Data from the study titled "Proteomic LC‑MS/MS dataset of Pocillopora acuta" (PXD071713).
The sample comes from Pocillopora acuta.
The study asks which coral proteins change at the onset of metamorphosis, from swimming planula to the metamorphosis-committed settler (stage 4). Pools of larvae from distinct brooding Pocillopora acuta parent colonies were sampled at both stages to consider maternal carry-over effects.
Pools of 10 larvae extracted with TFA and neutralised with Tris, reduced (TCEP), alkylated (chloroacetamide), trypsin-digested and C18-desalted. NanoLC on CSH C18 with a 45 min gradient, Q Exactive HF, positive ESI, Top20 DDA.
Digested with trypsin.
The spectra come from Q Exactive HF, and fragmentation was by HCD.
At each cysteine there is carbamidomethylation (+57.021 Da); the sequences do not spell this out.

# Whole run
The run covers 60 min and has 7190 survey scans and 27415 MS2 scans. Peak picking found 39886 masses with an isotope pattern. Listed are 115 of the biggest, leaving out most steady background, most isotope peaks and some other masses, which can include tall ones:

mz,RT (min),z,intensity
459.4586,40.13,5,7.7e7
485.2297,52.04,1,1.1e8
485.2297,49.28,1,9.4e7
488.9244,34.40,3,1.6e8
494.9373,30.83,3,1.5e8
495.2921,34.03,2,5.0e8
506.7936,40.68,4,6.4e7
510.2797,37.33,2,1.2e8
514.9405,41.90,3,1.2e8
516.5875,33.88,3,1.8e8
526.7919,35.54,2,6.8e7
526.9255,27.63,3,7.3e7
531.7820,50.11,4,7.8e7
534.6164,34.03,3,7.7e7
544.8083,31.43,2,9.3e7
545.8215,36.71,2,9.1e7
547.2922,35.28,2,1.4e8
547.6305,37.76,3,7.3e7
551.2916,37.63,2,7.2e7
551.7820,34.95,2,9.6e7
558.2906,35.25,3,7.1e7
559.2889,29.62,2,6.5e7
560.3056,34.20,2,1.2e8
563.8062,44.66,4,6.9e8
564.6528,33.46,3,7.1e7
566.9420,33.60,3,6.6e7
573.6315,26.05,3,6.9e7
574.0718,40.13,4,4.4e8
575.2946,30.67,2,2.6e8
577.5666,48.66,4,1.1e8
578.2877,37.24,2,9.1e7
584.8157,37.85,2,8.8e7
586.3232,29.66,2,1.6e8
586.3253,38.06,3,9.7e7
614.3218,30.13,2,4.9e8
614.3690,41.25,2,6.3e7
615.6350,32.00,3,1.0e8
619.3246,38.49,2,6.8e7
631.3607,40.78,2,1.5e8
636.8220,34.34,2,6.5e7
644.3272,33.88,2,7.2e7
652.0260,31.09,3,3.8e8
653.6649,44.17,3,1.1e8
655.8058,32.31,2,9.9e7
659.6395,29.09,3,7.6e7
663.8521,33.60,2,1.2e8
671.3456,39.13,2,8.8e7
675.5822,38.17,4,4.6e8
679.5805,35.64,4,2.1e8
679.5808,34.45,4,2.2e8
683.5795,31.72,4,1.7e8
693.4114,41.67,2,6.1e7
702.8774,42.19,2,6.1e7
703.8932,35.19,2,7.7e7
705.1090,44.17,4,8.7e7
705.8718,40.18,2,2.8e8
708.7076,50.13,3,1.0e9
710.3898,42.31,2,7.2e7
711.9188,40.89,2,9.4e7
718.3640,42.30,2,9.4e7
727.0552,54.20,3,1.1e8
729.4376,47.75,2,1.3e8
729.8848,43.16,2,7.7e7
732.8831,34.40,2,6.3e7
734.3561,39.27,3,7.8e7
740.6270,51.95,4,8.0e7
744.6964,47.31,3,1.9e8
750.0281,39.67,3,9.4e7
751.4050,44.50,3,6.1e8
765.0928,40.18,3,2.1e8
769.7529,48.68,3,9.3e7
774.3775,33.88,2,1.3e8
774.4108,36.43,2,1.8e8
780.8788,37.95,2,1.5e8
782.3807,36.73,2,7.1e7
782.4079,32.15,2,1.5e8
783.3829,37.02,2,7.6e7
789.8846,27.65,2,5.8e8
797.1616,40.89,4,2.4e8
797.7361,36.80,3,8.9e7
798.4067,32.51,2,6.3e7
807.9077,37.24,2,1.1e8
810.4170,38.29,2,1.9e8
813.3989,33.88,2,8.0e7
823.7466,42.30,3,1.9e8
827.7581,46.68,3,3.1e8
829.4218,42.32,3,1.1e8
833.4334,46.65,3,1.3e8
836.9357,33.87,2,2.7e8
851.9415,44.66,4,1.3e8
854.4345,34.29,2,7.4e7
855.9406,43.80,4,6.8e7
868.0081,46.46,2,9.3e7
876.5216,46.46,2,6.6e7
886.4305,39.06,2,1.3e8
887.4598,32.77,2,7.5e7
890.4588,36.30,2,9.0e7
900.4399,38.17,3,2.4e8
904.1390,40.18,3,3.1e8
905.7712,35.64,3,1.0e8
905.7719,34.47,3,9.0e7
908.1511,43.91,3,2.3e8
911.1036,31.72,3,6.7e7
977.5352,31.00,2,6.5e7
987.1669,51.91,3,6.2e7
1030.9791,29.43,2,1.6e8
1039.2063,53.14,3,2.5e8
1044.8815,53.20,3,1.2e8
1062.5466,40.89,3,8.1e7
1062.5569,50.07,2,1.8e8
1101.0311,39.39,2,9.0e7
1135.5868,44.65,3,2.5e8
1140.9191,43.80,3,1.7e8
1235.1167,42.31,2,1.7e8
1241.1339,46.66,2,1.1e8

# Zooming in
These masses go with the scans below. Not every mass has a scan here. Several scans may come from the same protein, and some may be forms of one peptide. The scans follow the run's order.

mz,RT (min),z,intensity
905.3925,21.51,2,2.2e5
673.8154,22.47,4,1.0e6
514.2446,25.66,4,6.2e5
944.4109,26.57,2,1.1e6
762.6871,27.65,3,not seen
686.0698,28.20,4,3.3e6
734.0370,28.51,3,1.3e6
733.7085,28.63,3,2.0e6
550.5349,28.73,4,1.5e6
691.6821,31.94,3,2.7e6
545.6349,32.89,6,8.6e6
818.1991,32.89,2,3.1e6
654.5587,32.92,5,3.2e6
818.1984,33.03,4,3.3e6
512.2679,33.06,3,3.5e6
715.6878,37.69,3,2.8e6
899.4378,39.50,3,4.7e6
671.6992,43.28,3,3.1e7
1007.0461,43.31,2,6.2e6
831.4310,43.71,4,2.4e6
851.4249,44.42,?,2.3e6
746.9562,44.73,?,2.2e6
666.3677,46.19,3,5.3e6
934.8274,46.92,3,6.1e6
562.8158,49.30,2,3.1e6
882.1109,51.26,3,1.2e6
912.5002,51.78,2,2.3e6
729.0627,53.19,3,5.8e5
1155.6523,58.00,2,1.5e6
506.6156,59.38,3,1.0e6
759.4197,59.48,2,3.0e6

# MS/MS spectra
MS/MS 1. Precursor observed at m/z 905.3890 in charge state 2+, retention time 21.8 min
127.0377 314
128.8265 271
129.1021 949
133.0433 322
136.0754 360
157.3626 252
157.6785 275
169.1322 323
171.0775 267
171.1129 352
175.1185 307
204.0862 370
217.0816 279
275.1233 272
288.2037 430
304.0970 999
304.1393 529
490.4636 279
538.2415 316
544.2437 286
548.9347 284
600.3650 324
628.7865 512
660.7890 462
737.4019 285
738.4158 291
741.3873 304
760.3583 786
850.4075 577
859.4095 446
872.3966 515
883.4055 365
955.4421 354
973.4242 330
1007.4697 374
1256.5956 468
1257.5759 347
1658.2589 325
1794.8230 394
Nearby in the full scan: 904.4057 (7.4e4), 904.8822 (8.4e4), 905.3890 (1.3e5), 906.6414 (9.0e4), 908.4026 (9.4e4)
Marked peaks: no assignments
Top hit: not identified

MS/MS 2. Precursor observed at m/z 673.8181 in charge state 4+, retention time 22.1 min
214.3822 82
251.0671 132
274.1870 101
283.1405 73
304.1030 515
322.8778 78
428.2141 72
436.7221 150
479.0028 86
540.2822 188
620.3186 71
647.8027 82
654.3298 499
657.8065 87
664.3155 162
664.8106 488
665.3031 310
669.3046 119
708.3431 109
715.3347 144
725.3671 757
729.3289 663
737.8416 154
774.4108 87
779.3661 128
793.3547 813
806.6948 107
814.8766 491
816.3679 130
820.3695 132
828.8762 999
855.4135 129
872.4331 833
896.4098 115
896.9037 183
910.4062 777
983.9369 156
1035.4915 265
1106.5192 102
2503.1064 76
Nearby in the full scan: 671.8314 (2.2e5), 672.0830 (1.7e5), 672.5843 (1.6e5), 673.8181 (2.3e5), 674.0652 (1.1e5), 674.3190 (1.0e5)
Marked peaks: no assignments
Top hit: unknown

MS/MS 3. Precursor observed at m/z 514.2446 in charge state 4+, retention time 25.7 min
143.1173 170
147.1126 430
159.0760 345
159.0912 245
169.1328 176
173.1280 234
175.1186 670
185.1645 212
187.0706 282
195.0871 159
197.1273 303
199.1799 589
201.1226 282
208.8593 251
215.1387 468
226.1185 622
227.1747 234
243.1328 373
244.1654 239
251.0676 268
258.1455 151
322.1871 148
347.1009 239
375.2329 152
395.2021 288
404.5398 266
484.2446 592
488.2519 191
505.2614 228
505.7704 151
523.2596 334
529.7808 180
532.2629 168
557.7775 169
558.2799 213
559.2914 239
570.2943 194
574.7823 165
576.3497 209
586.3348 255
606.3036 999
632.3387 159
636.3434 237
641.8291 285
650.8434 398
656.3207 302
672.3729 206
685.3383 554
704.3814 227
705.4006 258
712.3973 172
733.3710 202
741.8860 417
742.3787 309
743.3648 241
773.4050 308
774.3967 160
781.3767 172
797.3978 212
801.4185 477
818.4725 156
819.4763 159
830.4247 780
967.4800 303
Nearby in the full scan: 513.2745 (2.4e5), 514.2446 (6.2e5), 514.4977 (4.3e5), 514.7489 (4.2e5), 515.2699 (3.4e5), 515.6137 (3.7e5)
Marked peaks: [(175.1186, "y1 +R"), (395.2021, "y3 +GY"), (523.2596, "y4 +Q"), (636.3434, "y5 +I"), (773.4050, "y6 +H"), (830.4247, "y7 +G"), (967.4800, "y8 +H"), (484.2446, "y8^2+"), (557.7775, "y9^2+ +F"), (606.3036, "y10^2+ +P"), (404.5398, "y10^3+"), (641.8291, "y11^2+ +A"), (685.3383, "y12^2+ +S"), (741.8860, "y13^2+ +L"), (187.0706, "b2 +AD"), (347.1009, "b3 +C"), (733.3710, "y13-NH3^2+"), (797.3978, "y14-NH3^2+"), (159.0760, "a2"), (558.2799, "y9^2+ iso1")]
Top hit: ADCPQLSAPFHGHIQGYR
Posterior probability: 99%
Alternatives: n/a
Source protein: Sushi, von Willebrand factor type A, EGF and pentraxin domain-containing protein 1 (pdam_00018331, A0A3M6TIX2, Pocillopora damicornis)

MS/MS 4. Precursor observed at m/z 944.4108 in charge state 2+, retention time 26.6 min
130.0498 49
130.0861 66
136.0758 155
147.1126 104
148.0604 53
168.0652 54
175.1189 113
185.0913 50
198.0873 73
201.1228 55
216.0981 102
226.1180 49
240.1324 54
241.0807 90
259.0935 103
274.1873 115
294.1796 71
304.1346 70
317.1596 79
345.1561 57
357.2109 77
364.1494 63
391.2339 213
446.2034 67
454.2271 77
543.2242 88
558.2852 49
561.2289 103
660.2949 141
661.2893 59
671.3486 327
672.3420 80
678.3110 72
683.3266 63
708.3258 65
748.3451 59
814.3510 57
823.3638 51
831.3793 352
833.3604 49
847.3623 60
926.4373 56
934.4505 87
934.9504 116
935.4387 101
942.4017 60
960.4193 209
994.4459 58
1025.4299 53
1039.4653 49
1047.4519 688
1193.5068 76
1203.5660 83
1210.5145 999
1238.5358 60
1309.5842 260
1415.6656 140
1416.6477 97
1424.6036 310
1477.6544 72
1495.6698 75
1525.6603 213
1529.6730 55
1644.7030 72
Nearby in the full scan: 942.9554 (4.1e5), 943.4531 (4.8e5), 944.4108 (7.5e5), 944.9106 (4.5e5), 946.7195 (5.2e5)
Marked peaks: [(175.1189, "y1 +R"), (274.1873, "y2 +V"), (671.3486, "y6"), (831.3793, "y7 +C"), (960.4193, "y8 +E"), (1047.4519, "y9 +S"), (1210.5145, "y10 +Y"), (1309.5842, "y11 +V"), (1424.6036, "y12 +D"), (1525.6603, "y13 +T"), (216.0981, "b3 +GGT"), (678.3110, "b7"), (814.3510, "y7-NH3"), (942.4017, "y8-H2O"), (198.0873, "b3-H2O"), (345.1561, "b4-H2O"), (446.2034, "b5-H2O"), (561.2289, "b6-H2O"), (660.2949, "b7-H2O"), (823.3638, "b8-H2O"), (364.1494, "int. FTD"), (136.0758, "immonium Y")]
Top hit: GGTFTDVYSECPNGEVR
Posterior probability: 99%
Alternatives: n/a
Source protein: 5-oxoprolinase (PMEA_00029097, A0AAU9W1A2, Pocillopora meandrina)

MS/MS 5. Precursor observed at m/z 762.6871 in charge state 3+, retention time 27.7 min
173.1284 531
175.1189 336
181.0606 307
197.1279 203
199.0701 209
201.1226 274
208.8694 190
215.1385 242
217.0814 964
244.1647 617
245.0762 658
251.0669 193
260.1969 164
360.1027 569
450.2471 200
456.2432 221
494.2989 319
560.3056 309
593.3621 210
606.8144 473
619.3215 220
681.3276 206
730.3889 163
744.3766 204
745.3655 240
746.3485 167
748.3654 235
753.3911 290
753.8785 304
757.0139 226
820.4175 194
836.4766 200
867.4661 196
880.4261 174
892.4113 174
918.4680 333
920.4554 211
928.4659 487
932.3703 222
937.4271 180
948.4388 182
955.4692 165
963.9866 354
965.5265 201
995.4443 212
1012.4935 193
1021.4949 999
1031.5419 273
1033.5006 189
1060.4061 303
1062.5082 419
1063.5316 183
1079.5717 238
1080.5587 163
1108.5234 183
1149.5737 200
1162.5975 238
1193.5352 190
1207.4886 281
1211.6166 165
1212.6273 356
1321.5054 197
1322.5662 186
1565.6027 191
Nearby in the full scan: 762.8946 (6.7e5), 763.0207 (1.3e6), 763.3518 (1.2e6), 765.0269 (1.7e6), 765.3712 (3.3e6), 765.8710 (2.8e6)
Marked peaks: [(260.1969, "y2 +LK"), (494.2989, "y4 +SF"), (593.3621, "y5 +V"), (836.4766, "y7 +DK"), (965.5265, "y8 +E"), (1079.5717, "y9 +N"), (820.4175, "y13^2+"), (928.4659, "y15^2+ +SE"), (963.9866, "y16^2+ +A"), (1021.4949, "y17^2+ +D"), (681.3276, "y17^3+"), (245.0762, "b2 +DE"), (360.1027, "b3 +D"), (932.3703, "b8"), (1060.4061, "b9 +Q"), (1207.4886, "b10 +F"), (1321.5054, "b11 +N"), (1565.6027, "b13 +ED"), (955.4692, "y16-NH3^2+"), (1012.4935, "y17-H2O^2+"), (217.0814, "a2"), (757.0139, "precursor-NH3^3+")]
Top hit: DEDASEREQFNEDKVSFLK
Posterior probability: 99%
Alternatives: n/a
Source protein: Uncharacterized protein (pdam_00008388, A0A3M6TB84, Pocillopora damicornis)
Looks chimeric with: SIECDGLEWQASK/2 at m/z 761.85, with b2 201.1226, y5 619.3215, y6 748.3654, y8 918.4680, y9 1033.5006, y11 1322.5662

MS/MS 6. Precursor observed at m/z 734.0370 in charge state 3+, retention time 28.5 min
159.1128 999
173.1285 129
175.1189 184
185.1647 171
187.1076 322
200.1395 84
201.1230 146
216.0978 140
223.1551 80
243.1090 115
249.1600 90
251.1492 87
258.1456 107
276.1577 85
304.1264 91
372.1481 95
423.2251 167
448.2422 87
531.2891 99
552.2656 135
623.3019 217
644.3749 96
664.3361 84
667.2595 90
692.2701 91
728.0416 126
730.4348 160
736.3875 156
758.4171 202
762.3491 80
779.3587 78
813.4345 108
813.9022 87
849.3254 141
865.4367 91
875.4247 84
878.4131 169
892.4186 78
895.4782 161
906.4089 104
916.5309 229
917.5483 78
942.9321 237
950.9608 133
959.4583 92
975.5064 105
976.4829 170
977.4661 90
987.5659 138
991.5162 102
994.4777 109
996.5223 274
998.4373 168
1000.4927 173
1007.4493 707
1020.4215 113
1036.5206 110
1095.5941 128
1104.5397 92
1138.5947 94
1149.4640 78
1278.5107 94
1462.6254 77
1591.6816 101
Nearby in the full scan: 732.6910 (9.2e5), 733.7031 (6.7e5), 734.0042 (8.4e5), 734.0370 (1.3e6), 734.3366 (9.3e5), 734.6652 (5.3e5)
Marked peaks: [(175.1189, "y1 +R"), (531.2891, "y5"), (644.3749, "y6 +I"), (758.4171, "y7 +N"), (895.4782, "y8 +H"), (448.2422, "y8^2+"), (996.5223, "y9 +T"), (1095.5941, "y10 +V"), (813.4345, "y15^2+"), (950.9608, "y17^2+ +CD"), (1000.4927, "y18^2+ +V"), (200.1395, "b2 +KA"), (762.3491, "b7"), (875.4247, "b8 +L"), (976.4829, "b9 +T"), (1104.5397, "b10 +Q"), (959.4583, "b9-NH3"), (728.0416, "precursor-NH3^3+")]
Top hit: KAVCDTSLTQVTHNIEAVGR via the M+1 peak
Posterior probability: 90%
Alternatives: n/a
Source protein: Uncharacterized protein (pdam_00014586, A0A3M6UHC3, Pocillopora damicornis)

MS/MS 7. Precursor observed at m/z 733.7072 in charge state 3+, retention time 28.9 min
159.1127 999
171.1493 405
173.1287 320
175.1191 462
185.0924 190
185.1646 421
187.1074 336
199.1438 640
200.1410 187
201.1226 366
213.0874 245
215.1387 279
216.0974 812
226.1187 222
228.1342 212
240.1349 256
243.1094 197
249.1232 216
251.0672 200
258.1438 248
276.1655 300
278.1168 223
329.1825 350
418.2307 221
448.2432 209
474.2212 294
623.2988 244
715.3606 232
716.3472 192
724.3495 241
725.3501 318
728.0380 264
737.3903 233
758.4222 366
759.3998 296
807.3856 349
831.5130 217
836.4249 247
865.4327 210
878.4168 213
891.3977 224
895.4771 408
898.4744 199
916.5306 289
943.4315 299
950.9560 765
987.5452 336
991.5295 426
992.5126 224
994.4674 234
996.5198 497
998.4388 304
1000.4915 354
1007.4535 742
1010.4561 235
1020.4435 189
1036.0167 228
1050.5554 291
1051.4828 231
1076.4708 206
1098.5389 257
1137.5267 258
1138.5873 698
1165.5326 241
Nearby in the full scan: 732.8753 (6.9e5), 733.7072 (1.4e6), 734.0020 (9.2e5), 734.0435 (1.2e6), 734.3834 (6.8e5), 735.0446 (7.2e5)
Marked peaks: [(175.1191, "y1 +R"), (758.4222, "y7"), (895.4771, "y8 +H"), (448.2432, "y8^2+"), (996.5198, "y9 +T"), (950.9560, "y17^2+"), (1000.4915, "y18^2+ +V"), (1036.0167, "y19^2+ +A"), (200.1410, "b2 +KA"), (728.0380, "precursor-NH3^3+")]
Top hit: KAVCDTSLTQVTHNIEAVGR
Posterior probability: 90%
Alternatives: n/a
Source protein: Uncharacterized protein (pdam_00014586, A0A3M6UHC3, Pocillopora damicornis)

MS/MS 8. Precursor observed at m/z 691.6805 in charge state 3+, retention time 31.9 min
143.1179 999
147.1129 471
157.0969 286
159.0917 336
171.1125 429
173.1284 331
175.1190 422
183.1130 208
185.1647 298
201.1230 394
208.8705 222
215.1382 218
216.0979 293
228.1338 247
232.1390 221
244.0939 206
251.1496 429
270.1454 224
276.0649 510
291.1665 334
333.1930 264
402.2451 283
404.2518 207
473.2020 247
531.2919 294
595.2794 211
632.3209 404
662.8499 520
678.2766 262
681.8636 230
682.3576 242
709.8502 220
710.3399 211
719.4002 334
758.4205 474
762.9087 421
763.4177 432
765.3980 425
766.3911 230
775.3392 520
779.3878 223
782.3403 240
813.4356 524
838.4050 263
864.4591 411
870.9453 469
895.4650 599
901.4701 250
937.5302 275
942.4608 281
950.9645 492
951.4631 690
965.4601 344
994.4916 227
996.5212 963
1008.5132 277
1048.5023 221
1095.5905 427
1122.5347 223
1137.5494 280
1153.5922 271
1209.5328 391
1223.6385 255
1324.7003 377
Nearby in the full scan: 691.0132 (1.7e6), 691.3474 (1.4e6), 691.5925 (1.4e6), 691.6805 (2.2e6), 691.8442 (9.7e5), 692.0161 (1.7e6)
Marked peaks: [(175.1190, "y1 +R"), (232.1390, "y2 +G"), (402.2451, "y4 +AV"), (531.2919, "y5 +E"), (758.4205, "y7 +NI"), (895.4650, "y8 +H"), (996.5212, "y9 +T"), (1095.5905, "y10 +V"), (1223.6385, "y11 +Q"), (1324.7003, "y12 +T"), (662.8499, "y12^2+"), (719.4002, "y13^2+ +L"), (762.9087, "y14^2+ +S"), (813.4356, "y15^2+ +T"), (870.9453, "y16^2+ +D"), (950.9645, "y17^2+ +C"), (171.1125, "b2 +AV"), (942.4608, "y17-NH3^2+"), (143.1179, "a2"), (228.1338, "int. AVG"), (951.4631, "y17^2+ iso1")]
Top hit: AVCDTSLTQVTHNIEAVGR via the M+2 peak
Posterior probability: 99%
Alternatives: n/a
Source protein: Uncharacterized protein (pdam_00014586, A0A3M6UHC3, Pocillopora damicornis)

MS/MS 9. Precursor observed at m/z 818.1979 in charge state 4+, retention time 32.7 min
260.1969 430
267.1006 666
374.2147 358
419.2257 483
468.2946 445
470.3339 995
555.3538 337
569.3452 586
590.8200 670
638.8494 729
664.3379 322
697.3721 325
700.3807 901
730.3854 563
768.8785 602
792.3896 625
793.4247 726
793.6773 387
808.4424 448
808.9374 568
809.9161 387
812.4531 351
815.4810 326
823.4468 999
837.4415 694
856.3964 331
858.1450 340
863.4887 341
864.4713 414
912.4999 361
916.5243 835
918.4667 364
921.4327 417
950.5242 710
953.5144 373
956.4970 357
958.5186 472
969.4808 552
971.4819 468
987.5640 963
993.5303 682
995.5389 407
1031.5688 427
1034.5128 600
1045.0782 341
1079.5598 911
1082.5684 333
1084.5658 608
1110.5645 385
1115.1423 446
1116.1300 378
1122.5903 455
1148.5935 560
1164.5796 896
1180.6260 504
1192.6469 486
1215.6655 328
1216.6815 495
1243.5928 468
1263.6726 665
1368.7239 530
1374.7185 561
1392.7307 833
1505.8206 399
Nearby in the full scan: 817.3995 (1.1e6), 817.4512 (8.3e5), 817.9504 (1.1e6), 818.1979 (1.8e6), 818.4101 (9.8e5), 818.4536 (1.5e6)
Marked peaks: [(468.2946, "y4"), (569.3452, "y5 +T"), (700.3807, "y6 +M"), (837.4415, "y7 +H"), (419.2257, "y7^2+"), (1180.6260, "y10 +PFV"), (590.8200, "y10^2+"), (953.5144, "y16^2+"), (1115.1423, "y19^2+ +PLL"), (858.1450, "y23^3+"), (912.4999, "y24^3+ +Y"), (697.3721, "b6"), (969.4808, "b9 +GTN"), (995.5389, "b18^2+"), (1045.0782, "b19^2+ +V"), (1216.6815, "b22^2+ +PFV"), (1392.7307, "b25-NH3^2+")]
Top hit: VPSLHYGTNAPLLHVRPHVPFVHMTPPVR via the M+1 peak
Posterior probability: 90%
Alternatives: n/a
Source protein: Uncharacterized protein (pdam_00011477, A0A3M6TUV1, Pocillopora damicornis)

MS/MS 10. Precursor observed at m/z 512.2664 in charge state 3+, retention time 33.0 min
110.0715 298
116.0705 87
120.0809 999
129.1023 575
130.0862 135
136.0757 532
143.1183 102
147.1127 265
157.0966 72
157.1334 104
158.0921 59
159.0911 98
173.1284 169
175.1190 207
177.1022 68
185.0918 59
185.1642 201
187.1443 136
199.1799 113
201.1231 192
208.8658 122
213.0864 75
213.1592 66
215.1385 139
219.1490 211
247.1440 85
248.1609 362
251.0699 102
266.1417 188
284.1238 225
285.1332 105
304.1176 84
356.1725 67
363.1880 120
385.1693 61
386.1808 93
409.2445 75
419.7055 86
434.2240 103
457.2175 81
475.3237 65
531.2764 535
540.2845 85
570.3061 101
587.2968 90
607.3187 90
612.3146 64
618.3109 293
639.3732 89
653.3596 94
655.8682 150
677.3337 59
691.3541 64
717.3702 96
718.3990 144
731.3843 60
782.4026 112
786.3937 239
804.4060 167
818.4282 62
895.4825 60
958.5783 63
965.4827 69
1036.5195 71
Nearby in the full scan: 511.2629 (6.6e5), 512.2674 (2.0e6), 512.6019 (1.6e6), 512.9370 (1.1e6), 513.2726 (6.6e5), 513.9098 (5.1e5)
Marked peaks: [(147.1127, "y1 +K"), (248.1609, "y2 +T"), (363.1880, "y3 +D"), (434.2240, "y4 +A"), (531.2764, "y5 +P"), (266.1417, "y5^2+"), (618.3109, "y6 +S"), (731.3843, "y7 +L"), (818.4282, "y8 +S"), (965.4827, "y9 +F"), (1036.5195, "y10 +A"), (587.2968, "y11^2+ +H"), (215.1385, "b2 +IT"), (570.3061, "b5 +FHA"), (717.3702, "b6 +F"), (804.4060, "b7 +S"), (129.1023, "y1-H2O"), (130.0862, "y1-NH3"), (116.0705, "y2-NH3^2+"), (786.3937, "b7-H2O"), (187.1443, "a2"), (157.0966, "int. SP-CO"), (173.1284, "int. SL-CO"), (185.0918, "int. SP"), (201.1231, "int. SL"), (284.1238, "int. PAD"), (285.1332, "int. FH"), (356.1725, "int. FHA"), (385.1693, "int. PADT"), (386.1808, "int. TFH"), (457.2175, "int. TFHA"), (110.0715, "immonium H"), (120.0809, "immonium F")]
Top hit: ITFHAFSLSPADTK
Posterior probability: 99%
Alternatives: n/a
Source protein: CUB domain-containing protein (pdam_00012804, A0A3M6T8B7, Pocillopora damicornis)

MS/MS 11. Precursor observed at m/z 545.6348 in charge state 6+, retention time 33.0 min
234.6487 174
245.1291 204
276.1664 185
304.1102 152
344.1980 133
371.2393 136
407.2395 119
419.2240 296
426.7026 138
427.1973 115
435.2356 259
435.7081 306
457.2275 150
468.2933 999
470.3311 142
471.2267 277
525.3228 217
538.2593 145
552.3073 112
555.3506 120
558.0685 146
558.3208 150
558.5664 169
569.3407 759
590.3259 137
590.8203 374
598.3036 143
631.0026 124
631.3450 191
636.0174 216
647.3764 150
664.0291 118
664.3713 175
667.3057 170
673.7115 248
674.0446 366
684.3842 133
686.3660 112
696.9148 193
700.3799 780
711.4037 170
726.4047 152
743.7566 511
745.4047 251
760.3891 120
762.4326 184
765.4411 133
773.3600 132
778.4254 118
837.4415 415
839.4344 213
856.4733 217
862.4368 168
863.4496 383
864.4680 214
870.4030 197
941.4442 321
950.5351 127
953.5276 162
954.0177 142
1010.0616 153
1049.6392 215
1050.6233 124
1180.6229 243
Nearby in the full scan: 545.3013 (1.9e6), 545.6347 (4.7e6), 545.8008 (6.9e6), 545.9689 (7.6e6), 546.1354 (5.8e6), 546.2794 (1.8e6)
Marked peaks: [(371.2393, "y3 +PVR"), (468.2933, "y4 +P"), (234.6487, "y4^2+"), (569.3407, "y5 +T"), (700.3799, "y6 +M"), (837.4415, "y7 +H"), (419.2240, "y7^2+"), (1180.6229, "y10 +PFV"), (590.8203, "y10^2+"), (590.3259, "y15^3+"), (953.5276, "y16^2+ +H"), (636.0174, "y16^3+"), (1010.0616, "y17^2+ +L"), (673.7115, "y17^3+"), (711.4037, "y18^3+ +L"), (743.7566, "y19^3+ +P"), (664.0291, "b18^3+"), (778.4254, "b21^3+ +VPF"), (552.3073, "y5-NH3"), (276.1664, "y5-H2O^2+"), (631.3450, "y11-H2O^2+"), (245.1291, "int. PF"), (344.1980, "int. VPF"), (427.1973, "int. MTPP"), (435.2356, "int. PSLH"), (674.0446, "y17^3+ iso1")]
Top hit: VPSLHYGTNAPLLHVRPHVPFVHMTPPVR
Posterior probability: 90%
Alternatives: n/a
Source protein: Uncharacterized protein (pdam_00011477, A0A3M6TUV1, Pocillopora damicornis)

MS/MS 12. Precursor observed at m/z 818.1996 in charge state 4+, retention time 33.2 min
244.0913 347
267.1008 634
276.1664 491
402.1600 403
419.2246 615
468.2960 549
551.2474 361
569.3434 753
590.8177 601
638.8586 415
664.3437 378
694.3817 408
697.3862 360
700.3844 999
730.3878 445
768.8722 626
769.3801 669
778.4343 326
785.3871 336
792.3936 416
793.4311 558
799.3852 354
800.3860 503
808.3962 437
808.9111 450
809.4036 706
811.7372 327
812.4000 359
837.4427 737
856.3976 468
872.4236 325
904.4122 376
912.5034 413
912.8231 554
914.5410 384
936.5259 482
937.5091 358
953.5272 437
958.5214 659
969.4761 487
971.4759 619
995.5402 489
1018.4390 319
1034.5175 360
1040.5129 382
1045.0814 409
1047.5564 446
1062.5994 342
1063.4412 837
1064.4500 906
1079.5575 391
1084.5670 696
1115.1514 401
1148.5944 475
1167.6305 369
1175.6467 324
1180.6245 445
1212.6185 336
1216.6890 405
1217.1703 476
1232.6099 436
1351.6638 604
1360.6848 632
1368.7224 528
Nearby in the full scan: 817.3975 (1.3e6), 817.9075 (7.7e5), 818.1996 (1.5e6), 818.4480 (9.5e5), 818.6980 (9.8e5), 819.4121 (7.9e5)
Marked peaks: [(468.2960, "y4"), (569.3434, "y5 +T"), (700.3844, "y6 +M"), (837.4427, "y7 +H"), (419.2246, "y7^2+"), (936.5259, "y8 +V"), (1180.6245, "y10 +PF"), (590.8177, "y10^2+"), (953.5272, "y16^2+"), (1115.1514, "y19^2+ +PLL"), (912.5034, "y24^3+"), (969.4761, "b9"), (1040.5129, "b10 +A"), (995.5402, "b18^2+"), (1045.0814, "b19^2+ +V"), (778.4343, "b21^3+ +PF"), (1216.6890, "b22^2+ +V"), (276.1664, "y5-H2O^2+")]
Top hit: VPSLHYGTNAPLLHVRPHVPFVHMTPPVR via the M+1 peak
Posterior probability: 90%
Alternatives: n/a
Source protein: Uncharacterized protein (pdam_00011477, A0A3M6TUV1, Pocillopora damicornis)

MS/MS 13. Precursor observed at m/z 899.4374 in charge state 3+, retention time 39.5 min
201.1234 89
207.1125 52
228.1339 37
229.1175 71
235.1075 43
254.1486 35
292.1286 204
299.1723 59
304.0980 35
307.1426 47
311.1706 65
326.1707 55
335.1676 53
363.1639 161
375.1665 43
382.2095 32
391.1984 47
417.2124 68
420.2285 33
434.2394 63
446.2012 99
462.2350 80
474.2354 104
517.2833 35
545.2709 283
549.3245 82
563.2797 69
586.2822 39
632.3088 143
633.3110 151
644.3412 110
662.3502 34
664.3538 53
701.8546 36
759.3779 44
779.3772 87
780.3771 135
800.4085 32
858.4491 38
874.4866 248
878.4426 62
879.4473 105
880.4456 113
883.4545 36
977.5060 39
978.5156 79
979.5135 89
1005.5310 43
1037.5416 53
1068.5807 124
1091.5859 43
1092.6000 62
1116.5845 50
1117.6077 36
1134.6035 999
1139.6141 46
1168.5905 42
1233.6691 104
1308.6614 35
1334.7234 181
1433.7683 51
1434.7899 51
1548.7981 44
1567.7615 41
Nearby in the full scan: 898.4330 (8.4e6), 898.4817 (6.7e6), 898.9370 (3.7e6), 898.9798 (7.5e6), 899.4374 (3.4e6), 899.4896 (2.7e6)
Marked peaks: [(1005.5310, "y9"), (1168.5905, "y10 +Y"), (1548.7981, "y14")]
Top hit: NPFELCGQ[Deamidated]SIPSPVYTSTNSIQVR via the M+1 peak
Posterior probability: 25%
Alternatives: N[Deamidated]PFELCGQSIPSPVYTSTNSIQVR via the M+1 peak, 20%; LDDQFFLGKDM[Oxidation]MVAPIVNPGQTSR via the M+1 peak, 15%; NPFELCGQSIPSPVYTSTNSIQVR via the M+2 peak, 10%; something else, 30%
Source protein: CUB domain-containing protein (pdam_00012804, A0A3M6T8B7, Pocillopora damicornis), if the peptide is right

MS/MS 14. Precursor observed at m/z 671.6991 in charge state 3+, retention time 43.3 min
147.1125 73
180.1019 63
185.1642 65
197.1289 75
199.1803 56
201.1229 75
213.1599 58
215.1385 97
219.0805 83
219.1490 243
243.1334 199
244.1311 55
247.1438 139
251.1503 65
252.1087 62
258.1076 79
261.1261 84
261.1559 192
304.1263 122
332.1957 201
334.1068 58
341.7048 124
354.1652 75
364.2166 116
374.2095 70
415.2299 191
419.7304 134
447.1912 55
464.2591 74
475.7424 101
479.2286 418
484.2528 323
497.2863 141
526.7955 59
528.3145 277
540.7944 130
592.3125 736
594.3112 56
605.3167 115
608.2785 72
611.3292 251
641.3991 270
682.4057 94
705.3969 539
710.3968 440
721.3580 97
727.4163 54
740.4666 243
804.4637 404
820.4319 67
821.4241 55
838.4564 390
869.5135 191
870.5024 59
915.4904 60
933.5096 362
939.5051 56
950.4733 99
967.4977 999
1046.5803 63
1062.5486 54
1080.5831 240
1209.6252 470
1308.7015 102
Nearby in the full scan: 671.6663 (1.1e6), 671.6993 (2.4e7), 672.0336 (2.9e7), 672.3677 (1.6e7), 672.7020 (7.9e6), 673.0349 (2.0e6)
Marked peaks: [(147.1125, "y1 +K"), (261.1559, "y2 +N"), (332.1957, "y3 +A"), (479.2286, "y4 +M[Oxidation]"), (592.3125, "y5 +L"), (705.3969, "y6 +L"), (804.4637, "y7 +V"), (933.5096, "y8 +E"), (247.1438, "b2 +FV"), (497.2863, "b4 +IH"), (611.3292, "b5 +N"), (710.3968, "b6 +V"), (838.4564, "b7 +Q"), (419.7304, "b7^2+"), (967.4977, "b8 +E"), (484.2528, "b8^2+"), (1080.5831, "b9 +L"), (540.7944, "b9^2+"), (1209.6252, "b10 +E"), (605.3167, "b10^2+"), (1308.7015, "b11 +V"), (244.1311, "y2-NH3"), (415.2299, "y4-CH4SO"), (528.3145, "y5-CH4SO"), (641.3991, "y6-CH4SO"), (740.4666, "y7-CH4SO"), (869.5135, "y8-CH4SO"), (915.4904, "y8-H2O"), (821.4241, "b7-NH3"), (950.4733, "b8-NH3"), (475.7424, "b8-NH3^2+"), (219.1490, "a2"), (682.4057, "a6"), (939.5051, "a8"), (185.1642, "int. VI-CO"), (213.1599, "int. VI"), (215.1385, "int. EL-CO"), (219.0805, "int. M[Oxidation]A"), (243.1334, "int. EL"), (251.1503, "int. IH"), (252.1087, "int. HN"), (258.1076, "int. QE"), (261.1261, "int. LM[Oxidation]"), (374.2095, "int. LLM[Oxidation]"), (464.2591, "int. VIHN")]
Top hit: FVIHNVQELEVLLM[Oxidation]ANK
Posterior probability: 99%
Alternatives: n/a
Source protein: 60S ribosomal protein L32 (pdam_00015136, A0A3M6U1Q6, Pocillopora damicornis)

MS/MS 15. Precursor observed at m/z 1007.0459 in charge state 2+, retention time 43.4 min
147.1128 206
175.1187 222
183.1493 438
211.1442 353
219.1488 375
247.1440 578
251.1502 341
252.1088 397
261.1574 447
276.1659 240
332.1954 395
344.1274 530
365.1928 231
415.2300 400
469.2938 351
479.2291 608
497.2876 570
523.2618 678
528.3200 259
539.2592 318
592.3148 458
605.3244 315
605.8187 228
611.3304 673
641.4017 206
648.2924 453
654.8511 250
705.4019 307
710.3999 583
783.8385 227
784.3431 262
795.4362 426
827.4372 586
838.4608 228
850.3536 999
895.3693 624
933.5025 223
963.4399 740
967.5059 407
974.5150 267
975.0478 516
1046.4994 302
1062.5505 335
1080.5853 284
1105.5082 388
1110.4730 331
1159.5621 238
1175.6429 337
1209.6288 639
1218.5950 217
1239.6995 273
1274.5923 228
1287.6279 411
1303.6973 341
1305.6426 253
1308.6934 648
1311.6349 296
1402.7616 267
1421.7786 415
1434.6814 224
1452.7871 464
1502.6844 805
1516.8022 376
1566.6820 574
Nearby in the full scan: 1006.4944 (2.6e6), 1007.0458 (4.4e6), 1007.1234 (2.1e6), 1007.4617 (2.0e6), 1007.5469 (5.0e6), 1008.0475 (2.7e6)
Same neutral mass as scan 14, at another charge and at about the same time. The peaks in common include scan 14's b11, y1, y2, y3, y4, y5, y6 and y8.
Marked peaks: [(147.1128, "y1 +K"), (261.1574, "y2 +N"), (332.1954, "y3 +A"), (479.2291, "y4 +M[Oxidation]"), (592.3148, "y5 +L"), (705.4019, "y6 +L"), (933.5025, "y8 +EV"), (1175.6429, "y10 +EL"), (1303.6973, "y11 +Q"), (1402.7616, "y12 +V"), (1516.8022, "y13 +N"), (827.4372, "y14^2+ +H"), (247.1440, "b2 +FV"), (497.2876, "b4 +IH"), (611.3304, "b5 +N"), (710.3999, "b6 +V"), (838.4608, "b7 +Q"), (967.5059, "b8 +E"), (1080.5853, "b9 +L"), (1209.6288, "b10 +E"), (605.3244, "b10^2+"), (1308.6934, "b11 +V"), (654.8511, "b11^2+"), (1421.7786, "b12 +L"), (415.2300, "y4-CH4SO"), (641.4017, "y6-CH4SO"), (1239.6995, "y11-CH4SO"), (795.4362, "y14-CH4SO^2+"), (219.1488, "a2"), (469.2938, "a4"), (975.0478, "precursor-CH4SO^2+"), (251.1502, "int. IH"), (252.1088, "int. HN"), (365.1928, "int. IHN")]
Top hit: FVIHNVQELEVLLM[Oxidation]ANK
Posterior probability: 99%
Alternatives: n/a
Source protein: 60S ribosomal protein L32 (pdam_00015136, A0A3M6U1Q6, Pocillopora damicornis)
Looks chimeric with: ASVHQPDCPLLSFPM[Oxidation]DIMISDNEETR/3 at m/z 1006.79, with y1 175.1187, y2 276.1659, b5 523.2618, y5 648.2924, y7 850.3536, b8 895.3693, y8 963.4399, b10 1105.5082, b11 1218.5950, y13 1566.6820

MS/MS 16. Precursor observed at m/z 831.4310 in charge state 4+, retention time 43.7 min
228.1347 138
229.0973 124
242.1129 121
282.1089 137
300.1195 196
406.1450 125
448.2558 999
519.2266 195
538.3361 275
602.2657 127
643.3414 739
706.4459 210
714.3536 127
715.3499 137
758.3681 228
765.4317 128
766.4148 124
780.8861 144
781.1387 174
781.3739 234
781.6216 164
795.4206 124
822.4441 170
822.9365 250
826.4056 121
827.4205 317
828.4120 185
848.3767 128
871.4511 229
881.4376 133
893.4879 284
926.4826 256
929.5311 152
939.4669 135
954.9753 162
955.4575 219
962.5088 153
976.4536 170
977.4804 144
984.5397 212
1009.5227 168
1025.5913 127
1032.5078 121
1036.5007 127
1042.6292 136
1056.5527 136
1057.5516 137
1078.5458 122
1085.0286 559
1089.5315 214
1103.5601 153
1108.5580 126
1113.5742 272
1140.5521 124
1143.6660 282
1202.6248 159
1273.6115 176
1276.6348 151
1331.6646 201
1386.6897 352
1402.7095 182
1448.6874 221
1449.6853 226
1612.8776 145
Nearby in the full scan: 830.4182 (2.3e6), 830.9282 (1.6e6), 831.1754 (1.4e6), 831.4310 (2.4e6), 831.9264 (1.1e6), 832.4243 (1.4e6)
Marked peaks: no assignments
Top hit: no peptide assigned

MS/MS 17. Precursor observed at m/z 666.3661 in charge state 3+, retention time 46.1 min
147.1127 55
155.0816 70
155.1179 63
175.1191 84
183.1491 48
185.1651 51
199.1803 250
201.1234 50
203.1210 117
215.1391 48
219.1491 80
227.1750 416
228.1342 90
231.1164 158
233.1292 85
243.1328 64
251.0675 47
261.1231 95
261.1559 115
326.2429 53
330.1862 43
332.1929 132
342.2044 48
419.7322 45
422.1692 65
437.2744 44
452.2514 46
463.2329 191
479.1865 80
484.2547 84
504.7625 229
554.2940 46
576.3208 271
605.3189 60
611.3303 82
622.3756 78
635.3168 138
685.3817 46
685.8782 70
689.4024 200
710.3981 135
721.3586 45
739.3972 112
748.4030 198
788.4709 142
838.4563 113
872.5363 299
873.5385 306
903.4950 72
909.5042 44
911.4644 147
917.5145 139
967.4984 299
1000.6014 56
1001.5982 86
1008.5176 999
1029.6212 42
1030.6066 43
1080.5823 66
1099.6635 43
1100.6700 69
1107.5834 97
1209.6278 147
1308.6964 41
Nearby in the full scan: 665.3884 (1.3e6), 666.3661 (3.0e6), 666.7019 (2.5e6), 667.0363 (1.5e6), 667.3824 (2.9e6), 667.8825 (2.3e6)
Against scan 14, this peptide measures about 16.00 Da lighter. Recurring here: scan 14's b8^2+, b9, b10, b10^2+, b11, y1, y2 and y3. Shifted by that mass: that scan's y4 to 463.2329, y5 to 576.3208, y6 to 689.4024, y7 to 788.4709, y8 to 917.5145.
Marked peaks: [(147.1127, "y1 +K"), (261.1559, "y2 +N"), (332.1929, "y3 +A"), (463.2329, "y4 +M"), (576.3208, "y5 +L"), (689.4024, "y6 +L"), (788.4709, "y7 +V"), (917.5145, "y8 +E"), (1030.6066, "y9 +L"), (611.3303, "b5"), (710.3981, "b6 +V"), (838.4563, "b7 +Q"), (419.7322, "b7^2+"), (967.4984, "b8 +E"), (484.2547, "b8^2+"), (1080.5823, "b9 +L"), (1209.6278, "b10 +E"), (605.3189, "b10^2+"), (1308.6964, "b11 +V"), (219.1491, "a2"), (326.2429, "int. VLL"), (342.2044, "int. LEV")]
Top hit: FVIHNVQELEVLLMANK
Posterior probability: 99%
Alternatives: n/a
Source protein: 60S ribosomal protein L32 (pdam_00015136, A0A3M6U1Q6, Pocillopora damicornis)

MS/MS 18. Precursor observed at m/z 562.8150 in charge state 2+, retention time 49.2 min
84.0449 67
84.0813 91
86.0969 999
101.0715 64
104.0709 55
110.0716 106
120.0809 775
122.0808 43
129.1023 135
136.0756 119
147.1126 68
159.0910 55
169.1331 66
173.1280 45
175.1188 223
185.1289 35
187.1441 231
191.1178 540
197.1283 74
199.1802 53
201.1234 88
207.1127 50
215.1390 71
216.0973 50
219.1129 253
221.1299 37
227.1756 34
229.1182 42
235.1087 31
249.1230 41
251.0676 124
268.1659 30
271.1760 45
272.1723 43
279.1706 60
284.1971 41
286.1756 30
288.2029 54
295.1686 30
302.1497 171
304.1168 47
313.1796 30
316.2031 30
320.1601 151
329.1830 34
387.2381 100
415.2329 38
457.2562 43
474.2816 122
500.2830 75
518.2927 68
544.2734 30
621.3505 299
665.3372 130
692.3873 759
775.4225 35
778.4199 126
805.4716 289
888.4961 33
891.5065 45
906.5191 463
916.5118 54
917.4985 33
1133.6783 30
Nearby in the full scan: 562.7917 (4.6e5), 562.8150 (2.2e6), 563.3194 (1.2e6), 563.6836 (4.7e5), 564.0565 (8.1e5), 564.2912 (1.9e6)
Marked peaks: [(175.1188, "y1 +R"), (288.2029, "y2 +L"), (474.2816, "y3 +W"), (621.3505, "y4 +F"), (692.3873, "y5 +A"), (805.4716, "y6 +I"), (906.5191, "y7 +T"), (219.1129, "b2 +AF"), (320.1601, "b3 +T"), (271.1760, "y2-NH3"), (457.2562, "y3-NH3"), (518.2927, "y8-H2O^2+"), (302.1497, "b3-H2O"), (415.2329, "b4-H2O"), (191.1178, "a2"), (185.1289, "int. IA"), (187.1441, "int. TI-CO"), (197.1283, "int. TI-H2O"), (215.1390, "int. TI"), (221.1299, "int. FT-CO"), (249.1230, "int. FT"), (268.1659, "int. TIA-H2O"), (286.1756, "int. TIA"), (86.0969, "immonium L/I"), (120.0809, "immonium F"), (159.0910, "immonium W")]
Top hit: AFTIAFWLR
Posterior probability: 99%
Alternatives: n/a
Source protein: Sushi, von Willebrand factor type A, EGF and pentraxin domain-containing protein 1 (pdam_00018331, A0A3M6TIX2, Pocillopora damicornis)

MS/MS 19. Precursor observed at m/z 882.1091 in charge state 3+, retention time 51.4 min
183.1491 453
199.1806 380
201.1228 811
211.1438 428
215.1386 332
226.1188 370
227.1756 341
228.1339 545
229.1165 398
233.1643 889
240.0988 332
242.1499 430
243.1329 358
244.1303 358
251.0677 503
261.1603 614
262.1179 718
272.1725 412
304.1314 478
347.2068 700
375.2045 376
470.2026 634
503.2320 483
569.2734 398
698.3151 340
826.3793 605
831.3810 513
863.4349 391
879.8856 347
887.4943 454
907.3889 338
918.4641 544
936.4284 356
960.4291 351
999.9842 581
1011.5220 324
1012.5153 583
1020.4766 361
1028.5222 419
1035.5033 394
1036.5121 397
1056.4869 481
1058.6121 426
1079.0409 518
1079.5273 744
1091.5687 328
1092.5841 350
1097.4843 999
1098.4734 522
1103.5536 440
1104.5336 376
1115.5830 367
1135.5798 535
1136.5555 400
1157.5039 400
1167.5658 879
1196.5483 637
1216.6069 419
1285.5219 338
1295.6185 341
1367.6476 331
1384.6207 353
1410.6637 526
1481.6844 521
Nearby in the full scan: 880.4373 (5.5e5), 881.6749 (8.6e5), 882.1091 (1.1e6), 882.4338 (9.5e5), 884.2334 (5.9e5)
Marked peaks: [(503.2320, "y4"), (831.3810, "y7 +AQE"), (960.4291, "y8 +E"), (1097.4843, "y9 +H"), (1196.5483, "y10 +V"), (1295.6185, "y11 +V"), (1410.6637, "y12 +D"), (1481.6844, "y13 +A"), (918.4641, "y17^2+"), (999.9842, "y18^2+ +Y"), (1035.5033, "y19^2+ +A"), (1079.0409, "y20^2+ +S"), (1135.5798, "y21^2+ +L"), (262.1179, "b3 +FGG"), (375.2045, "b4 +I"), (347.2068, "a4"), (228.1339, "int. GGI"), (242.1499, "int. GLA")]
Top hit: FGGILSAYGLALADVVHEAQEPCAR
Posterior probability: 99%
Alternatives: n/a
Source protein: 5-oxoprolinase (PMEA_00029097, A0AAU9W1A2, Pocillopora meandrina)

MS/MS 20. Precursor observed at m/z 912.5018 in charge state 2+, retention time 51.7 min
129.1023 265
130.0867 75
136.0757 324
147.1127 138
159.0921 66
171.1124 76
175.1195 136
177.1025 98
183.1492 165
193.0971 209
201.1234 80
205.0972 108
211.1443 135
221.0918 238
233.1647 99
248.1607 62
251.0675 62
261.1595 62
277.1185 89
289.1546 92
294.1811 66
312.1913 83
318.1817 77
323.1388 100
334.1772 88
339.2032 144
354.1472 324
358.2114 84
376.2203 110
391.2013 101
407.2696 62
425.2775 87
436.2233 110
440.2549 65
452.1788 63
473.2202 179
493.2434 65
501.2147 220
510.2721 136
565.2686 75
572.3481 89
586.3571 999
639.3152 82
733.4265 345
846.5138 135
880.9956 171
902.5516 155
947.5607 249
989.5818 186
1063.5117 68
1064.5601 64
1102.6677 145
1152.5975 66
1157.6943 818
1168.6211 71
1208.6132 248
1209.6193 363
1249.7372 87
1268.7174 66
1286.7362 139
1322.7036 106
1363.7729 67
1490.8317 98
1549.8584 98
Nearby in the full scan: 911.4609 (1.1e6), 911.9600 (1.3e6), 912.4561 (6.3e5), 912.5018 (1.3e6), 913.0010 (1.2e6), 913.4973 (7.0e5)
Marked peaks: [(147.1127, "y1 +K"), (248.1607, "y2 +T"), (376.2203, "y3 +Q"), (586.3571, "y5 +PI"), (733.4265, "y6 +F"), (846.5138, "y7 +L"), (947.5607, "y8 +T"), (1157.6943, "y10 +PI"), (1286.7362, "y11 +E"), (1490.8317, "y13 +GF"), (221.0918, "b2 +GY"), (334.1772, "b3 +L"), (391.2013, "b4 +G"), (129.1023, "y1-H2O"), (130.0867, "y1-NH3"), (358.2114, "y3-H2O"), (1268.7174, "y11-H2O"), (193.0971, "a2"), (171.1124, "int. LG"), (177.1025, "int. GF-CO"), (183.1492, "int. PI-CO"), (205.0972, "int. GF"), (211.1443, "int. PI"), (233.1647, "int. LF-CO"), (261.1595, "int. LF"), (277.1185, "int. FE"), (294.1811, "int. PIT-H2O"), (312.1913, "int. PIT"), (318.1817, "int. LGF"), (339.2032, "int. PIQ"), (425.2775, "int. PITL"), (440.2549, "int. PIQT"), (572.3481, "int. PITLF"), (136.0757, "immonium Y")]
Top hit: GYLGFEPITLFPIQTK
Posterior probability: 99%
Alternatives: n/a
Source protein: Xaa-Pro aminopeptidase 1 (PMEA_00030227, A0AAU9XWM4, Pocillopora meandrina)

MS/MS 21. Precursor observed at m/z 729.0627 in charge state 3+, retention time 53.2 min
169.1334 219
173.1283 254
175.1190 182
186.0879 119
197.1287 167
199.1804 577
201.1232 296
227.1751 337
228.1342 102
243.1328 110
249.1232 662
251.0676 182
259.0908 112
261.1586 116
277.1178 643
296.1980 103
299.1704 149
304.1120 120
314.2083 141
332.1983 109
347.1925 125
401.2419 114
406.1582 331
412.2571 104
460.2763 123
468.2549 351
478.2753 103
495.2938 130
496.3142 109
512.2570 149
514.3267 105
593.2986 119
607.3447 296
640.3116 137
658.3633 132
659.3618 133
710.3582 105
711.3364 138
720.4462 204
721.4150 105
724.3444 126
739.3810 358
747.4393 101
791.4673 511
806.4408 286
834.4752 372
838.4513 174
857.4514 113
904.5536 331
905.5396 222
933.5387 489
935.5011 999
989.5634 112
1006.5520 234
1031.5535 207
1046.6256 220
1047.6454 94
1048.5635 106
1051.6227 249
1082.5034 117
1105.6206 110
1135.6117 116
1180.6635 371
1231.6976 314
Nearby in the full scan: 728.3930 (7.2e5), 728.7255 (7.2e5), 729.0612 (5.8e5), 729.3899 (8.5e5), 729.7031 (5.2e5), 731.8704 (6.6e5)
Marked peaks: [(512.2570, "y4"), (640.3116, "y5 +Q"), (739.3810, "y6 +V"), (838.4513, "y7 +V"), (935.5011, "y8 +P"), (468.2549, "y8^2+"), (1135.6117, "y10 +SL"), (227.1751, "b2 +LI"), (314.2083, "b3 +S"), (401.2419, "b4 +S"), (514.3267, "b5 +L"), (1048.5635, "b9"), (1031.5535, "y9-NH3"), (296.1980, "b3-H2O"), (496.3142, "b5-H2O"), (199.1804, "a2"), (299.1704, "int. VQA"), (495.2938, "int. PVVQA")]
Top hit: LISSLIEEYSLPVVQAYMK via the M+2 peak
Posterior probability: 99%
Alternatives: n/a
Source protein: 5-oxoprolinase (PMEA_00029097, A0AAU9W1A2, Pocillopora meandrina)

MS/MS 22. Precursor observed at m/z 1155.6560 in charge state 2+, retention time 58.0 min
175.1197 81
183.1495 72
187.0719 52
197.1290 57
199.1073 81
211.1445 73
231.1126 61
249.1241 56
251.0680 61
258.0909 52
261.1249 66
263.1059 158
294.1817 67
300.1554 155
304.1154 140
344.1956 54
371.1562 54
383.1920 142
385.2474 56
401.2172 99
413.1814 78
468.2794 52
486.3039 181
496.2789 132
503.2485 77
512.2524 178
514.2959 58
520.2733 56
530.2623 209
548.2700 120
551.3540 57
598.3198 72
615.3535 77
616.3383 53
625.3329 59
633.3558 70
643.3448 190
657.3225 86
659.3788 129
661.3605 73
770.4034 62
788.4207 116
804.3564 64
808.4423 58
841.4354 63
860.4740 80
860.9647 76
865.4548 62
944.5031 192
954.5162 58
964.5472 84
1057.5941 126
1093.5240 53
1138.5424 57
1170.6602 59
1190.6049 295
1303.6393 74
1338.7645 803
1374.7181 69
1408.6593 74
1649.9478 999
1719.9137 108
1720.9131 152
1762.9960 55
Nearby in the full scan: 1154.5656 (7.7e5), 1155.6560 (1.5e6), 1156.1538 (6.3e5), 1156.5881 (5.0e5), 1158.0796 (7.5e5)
Marked peaks: [(659.3788, "y7"), (788.4207, "y8 +E"), (944.5031, "y10 +GV"), (1057.5941, "y11 +L"), (1170.6602, "y12 +I"), (1338.7645, "y14 +PA"), (1649.9478, "y17 +PTI"), (187.0719, "b2 +EG"), (300.1554, "b3 +I"), (548.2700, "b5 +FT"), (661.3605, "b6 +L"), (514.2959, "y5-NH3"), (770.4034, "y8-H2O"), (530.2623, "b5-H2O"), (643.3448, "b6-H2O"), (841.4354, "b8-H2O"), (954.5162, "b9-H2O"), (520.2733, "a5"), (183.1495, "int. LP-CO"), (199.1073, "int. PT"), (211.1445, "int. LP"), (231.1126, "int. FT-H2O"), (249.1241, "int. FT"), (551.3540, "int. PAILGV")]
Top hit: EGIFTLPTIPAILGVEGAGVVEK
Posterior probability: 90%
Alternatives: n/a
Source protein: Probable quinone oxidoreductase (PMEA_00010218, A0AAU9VLZ5, Pocillopora meandrina)

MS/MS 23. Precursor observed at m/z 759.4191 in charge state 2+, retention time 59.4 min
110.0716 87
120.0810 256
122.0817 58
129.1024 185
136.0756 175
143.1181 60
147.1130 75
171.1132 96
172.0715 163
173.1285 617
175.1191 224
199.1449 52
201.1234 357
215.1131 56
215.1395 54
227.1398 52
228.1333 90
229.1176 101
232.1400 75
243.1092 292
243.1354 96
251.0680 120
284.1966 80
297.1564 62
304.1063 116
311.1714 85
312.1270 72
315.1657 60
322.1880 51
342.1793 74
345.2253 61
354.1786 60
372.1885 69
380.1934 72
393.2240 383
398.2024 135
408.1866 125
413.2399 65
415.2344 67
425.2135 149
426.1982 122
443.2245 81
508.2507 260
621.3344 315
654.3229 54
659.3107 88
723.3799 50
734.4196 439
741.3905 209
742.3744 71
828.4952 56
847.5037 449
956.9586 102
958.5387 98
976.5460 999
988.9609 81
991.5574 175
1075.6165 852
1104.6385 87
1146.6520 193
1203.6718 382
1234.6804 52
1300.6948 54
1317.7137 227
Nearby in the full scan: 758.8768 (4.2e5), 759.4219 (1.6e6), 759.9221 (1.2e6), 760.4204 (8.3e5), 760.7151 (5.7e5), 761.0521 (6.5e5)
Marked peaks: [(147.1130, "y1 +K"), (734.4196, "y7"), (847.5037, "y8 +L"), (976.5460, "y9 +E"), (1075.6165, "y10 +V"), (1203.6718, "y11 +Q"), (1317.7137, "y12 +N"), (201.1234, "b2 +IS"), (315.1657, "b3 +N"), (443.2245, "b4 +Q"), (1300.6948, "b12"), (129.1024, "y1-H2O"), (415.2344, "y8-H2O^2+"), (958.5387, "y9-H2O"), (297.1564, "b3-H2O"), (425.2135, "b4-H2O"), (426.1982, "b4-NH3"), (654.3229, "b6-NH3"), (173.1285, "a2"), (215.1395, "int. LT"), (243.1092, "int. NQ"), (243.1354, "int. EL"), (342.1793, "int. NQV")]
Top hit: ISNQVELTEKSAAK
Posterior probability: 90%
Alternatives: n/a
Source protein: Uncharacterized protein (pdam_00016699, A0A3M6V5H6, Pocillopora damicornis)

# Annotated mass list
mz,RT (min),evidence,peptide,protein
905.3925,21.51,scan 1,no label,-
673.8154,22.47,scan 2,no label,-
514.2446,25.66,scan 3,ADCPQLSAPFHGHIQGYR,"Sushi, von Willebrand factor type A, EGF and pentraxin domain-containing protein 1 (A0A3M6TIX2)"
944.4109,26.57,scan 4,GGTFTDVYSECPNGEVR,5-oxoprolinase (A0AAU9W1A2)
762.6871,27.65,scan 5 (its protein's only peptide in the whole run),DEDASEREQFNEDKVSFLK,Uncharacterized protein (A0A3M6TB84) (rests on one peptide)
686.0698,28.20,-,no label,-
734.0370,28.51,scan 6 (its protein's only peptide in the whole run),KAVCDTSLTQVTHNIEAVGR via the M+1 peak,Uncharacterized protein (A0A3M6UHC3) (rests on one peptide)
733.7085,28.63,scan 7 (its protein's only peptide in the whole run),KAVCDTSLTQVTHNIEAVGR,Uncharacterized protein (A0A3M6UHC3) (rests on one peptide)
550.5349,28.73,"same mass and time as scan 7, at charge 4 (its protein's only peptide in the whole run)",KAVCDTSLTQVTHNIEAVGR,Uncharacterized protein (A0A3M6UHC3) (rests on one peptide)
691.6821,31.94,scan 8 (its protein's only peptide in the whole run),AVCDTSLTQVTHNIEAVGR via the M+2 peak,Uncharacterized protein (A0A3M6UHC3) (rests on one peptide)
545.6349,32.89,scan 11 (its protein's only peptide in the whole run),VPSLHYGTNAPLLHVRPHVPFVHMTPPVR,Uncharacterized protein (A0A3M6TUV1) (rests on one peptide)
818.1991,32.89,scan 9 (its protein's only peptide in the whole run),VPSLHYGTNAPLLHVRPHVPFVHMTPPVR via the M+1 peak,Uncharacterized protein (A0A3M6TUV1) (rests on one peptide)
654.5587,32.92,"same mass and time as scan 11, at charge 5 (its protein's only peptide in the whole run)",VPSLHYGTNAPLLHVRPHVPFVHMTPPVR,Uncharacterized protein (A0A3M6TUV1) (rests on one peptide)
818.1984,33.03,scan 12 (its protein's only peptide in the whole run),VPSLHYGTNAPLLHVRPHVPFVHMTPPVR via the M+1 peak,Uncharacterized protein (A0A3M6TUV1) (rests on one peptide)
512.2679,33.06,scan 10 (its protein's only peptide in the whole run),ITFHAFSLSPADTK,CUB domain-containing protein (A0A3M6T8B7) (rests on one peptide)
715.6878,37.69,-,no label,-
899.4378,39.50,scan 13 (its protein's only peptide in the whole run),NPFELCGQ[Deamidated]SIPSPVYTSTNSIQVR via the M+1 peak (only a guess),"CUB domain-containing protein (A0A3M6T8B7), if the peptide is right (rests on one peptide)"
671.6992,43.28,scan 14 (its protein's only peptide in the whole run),FVIHNVQELEVLLM[Oxidation]ANK,60S ribosomal protein L32 (A0A3M6U1Q6) (rests on one peptide)
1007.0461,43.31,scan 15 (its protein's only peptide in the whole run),FVIHNVQELEVLLM[Oxidation]ANK,60S ribosomal protein L32 (A0A3M6U1Q6) (rests on one peptide)
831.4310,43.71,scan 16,no label,-
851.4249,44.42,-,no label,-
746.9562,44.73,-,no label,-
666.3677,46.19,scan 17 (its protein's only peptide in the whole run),FVIHNVQELEVLLMANK,60S ribosomal protein L32 (A0A3M6U1Q6) (rests on one peptide)
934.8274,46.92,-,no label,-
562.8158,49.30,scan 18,AFTIAFWLR,"Sushi, von Willebrand factor type A, EGF and pentraxin domain-containing protein 1 (A0A3M6TIX2)"
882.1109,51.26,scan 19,FGGILSAYGLALADVVHEAQEPCAR,5-oxoprolinase (A0AAU9W1A2)
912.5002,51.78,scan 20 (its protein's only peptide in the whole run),GYLGFEPITLFPIQTK,Xaa-Pro aminopeptidase 1 (A0AAU9XWM4) (rests on one peptide)
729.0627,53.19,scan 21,LISSLIEEYSLPVVQAYMK via the M+2 peak,5-oxoprolinase (A0AAU9W1A2)
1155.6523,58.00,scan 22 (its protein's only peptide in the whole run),EGIFTLPTIPAILGVEGAGVVEK,Probable quinone oxidoreductase (A0AAU9VLZ5) (rests on one peptide)
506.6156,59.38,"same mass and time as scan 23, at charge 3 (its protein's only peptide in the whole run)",ISNQVELTEKSAAK,Uncharacterized protein (A0A3M6V5H6) (rests on one peptide)
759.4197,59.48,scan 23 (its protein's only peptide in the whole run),ISNQVELTEKSAAK,Uncharacterized protein (A0A3M6V5H6) (rests on one peptide)

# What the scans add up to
- Scans 3 and 18: 2 peptides of Sushi, von Willebrand factor type A, EGF and pentraxin domain-containing protein 1 (pdam_00018331, A0A3M6TIX2, Pocillopora damicornis). These scans cover residues 1393-1401 and 2144-2161 of its 2605 residues.
- Scans 4, 19 and 21: 3 peptides of 5-oxoprolinase (PMEA_00029097, A0AAU9W1A2, Pocillopora meandrina). These scans cover residues 22-38, 525-549 and 951-969 of its 1312 residues.
- Scans 6, 7 and 8: 2 peptides of Uncharacterized protein (pdam_00014586, A0A3M6UHC3, Pocillopora damicornis). These scans cover residues 31-50 of its 339 residues.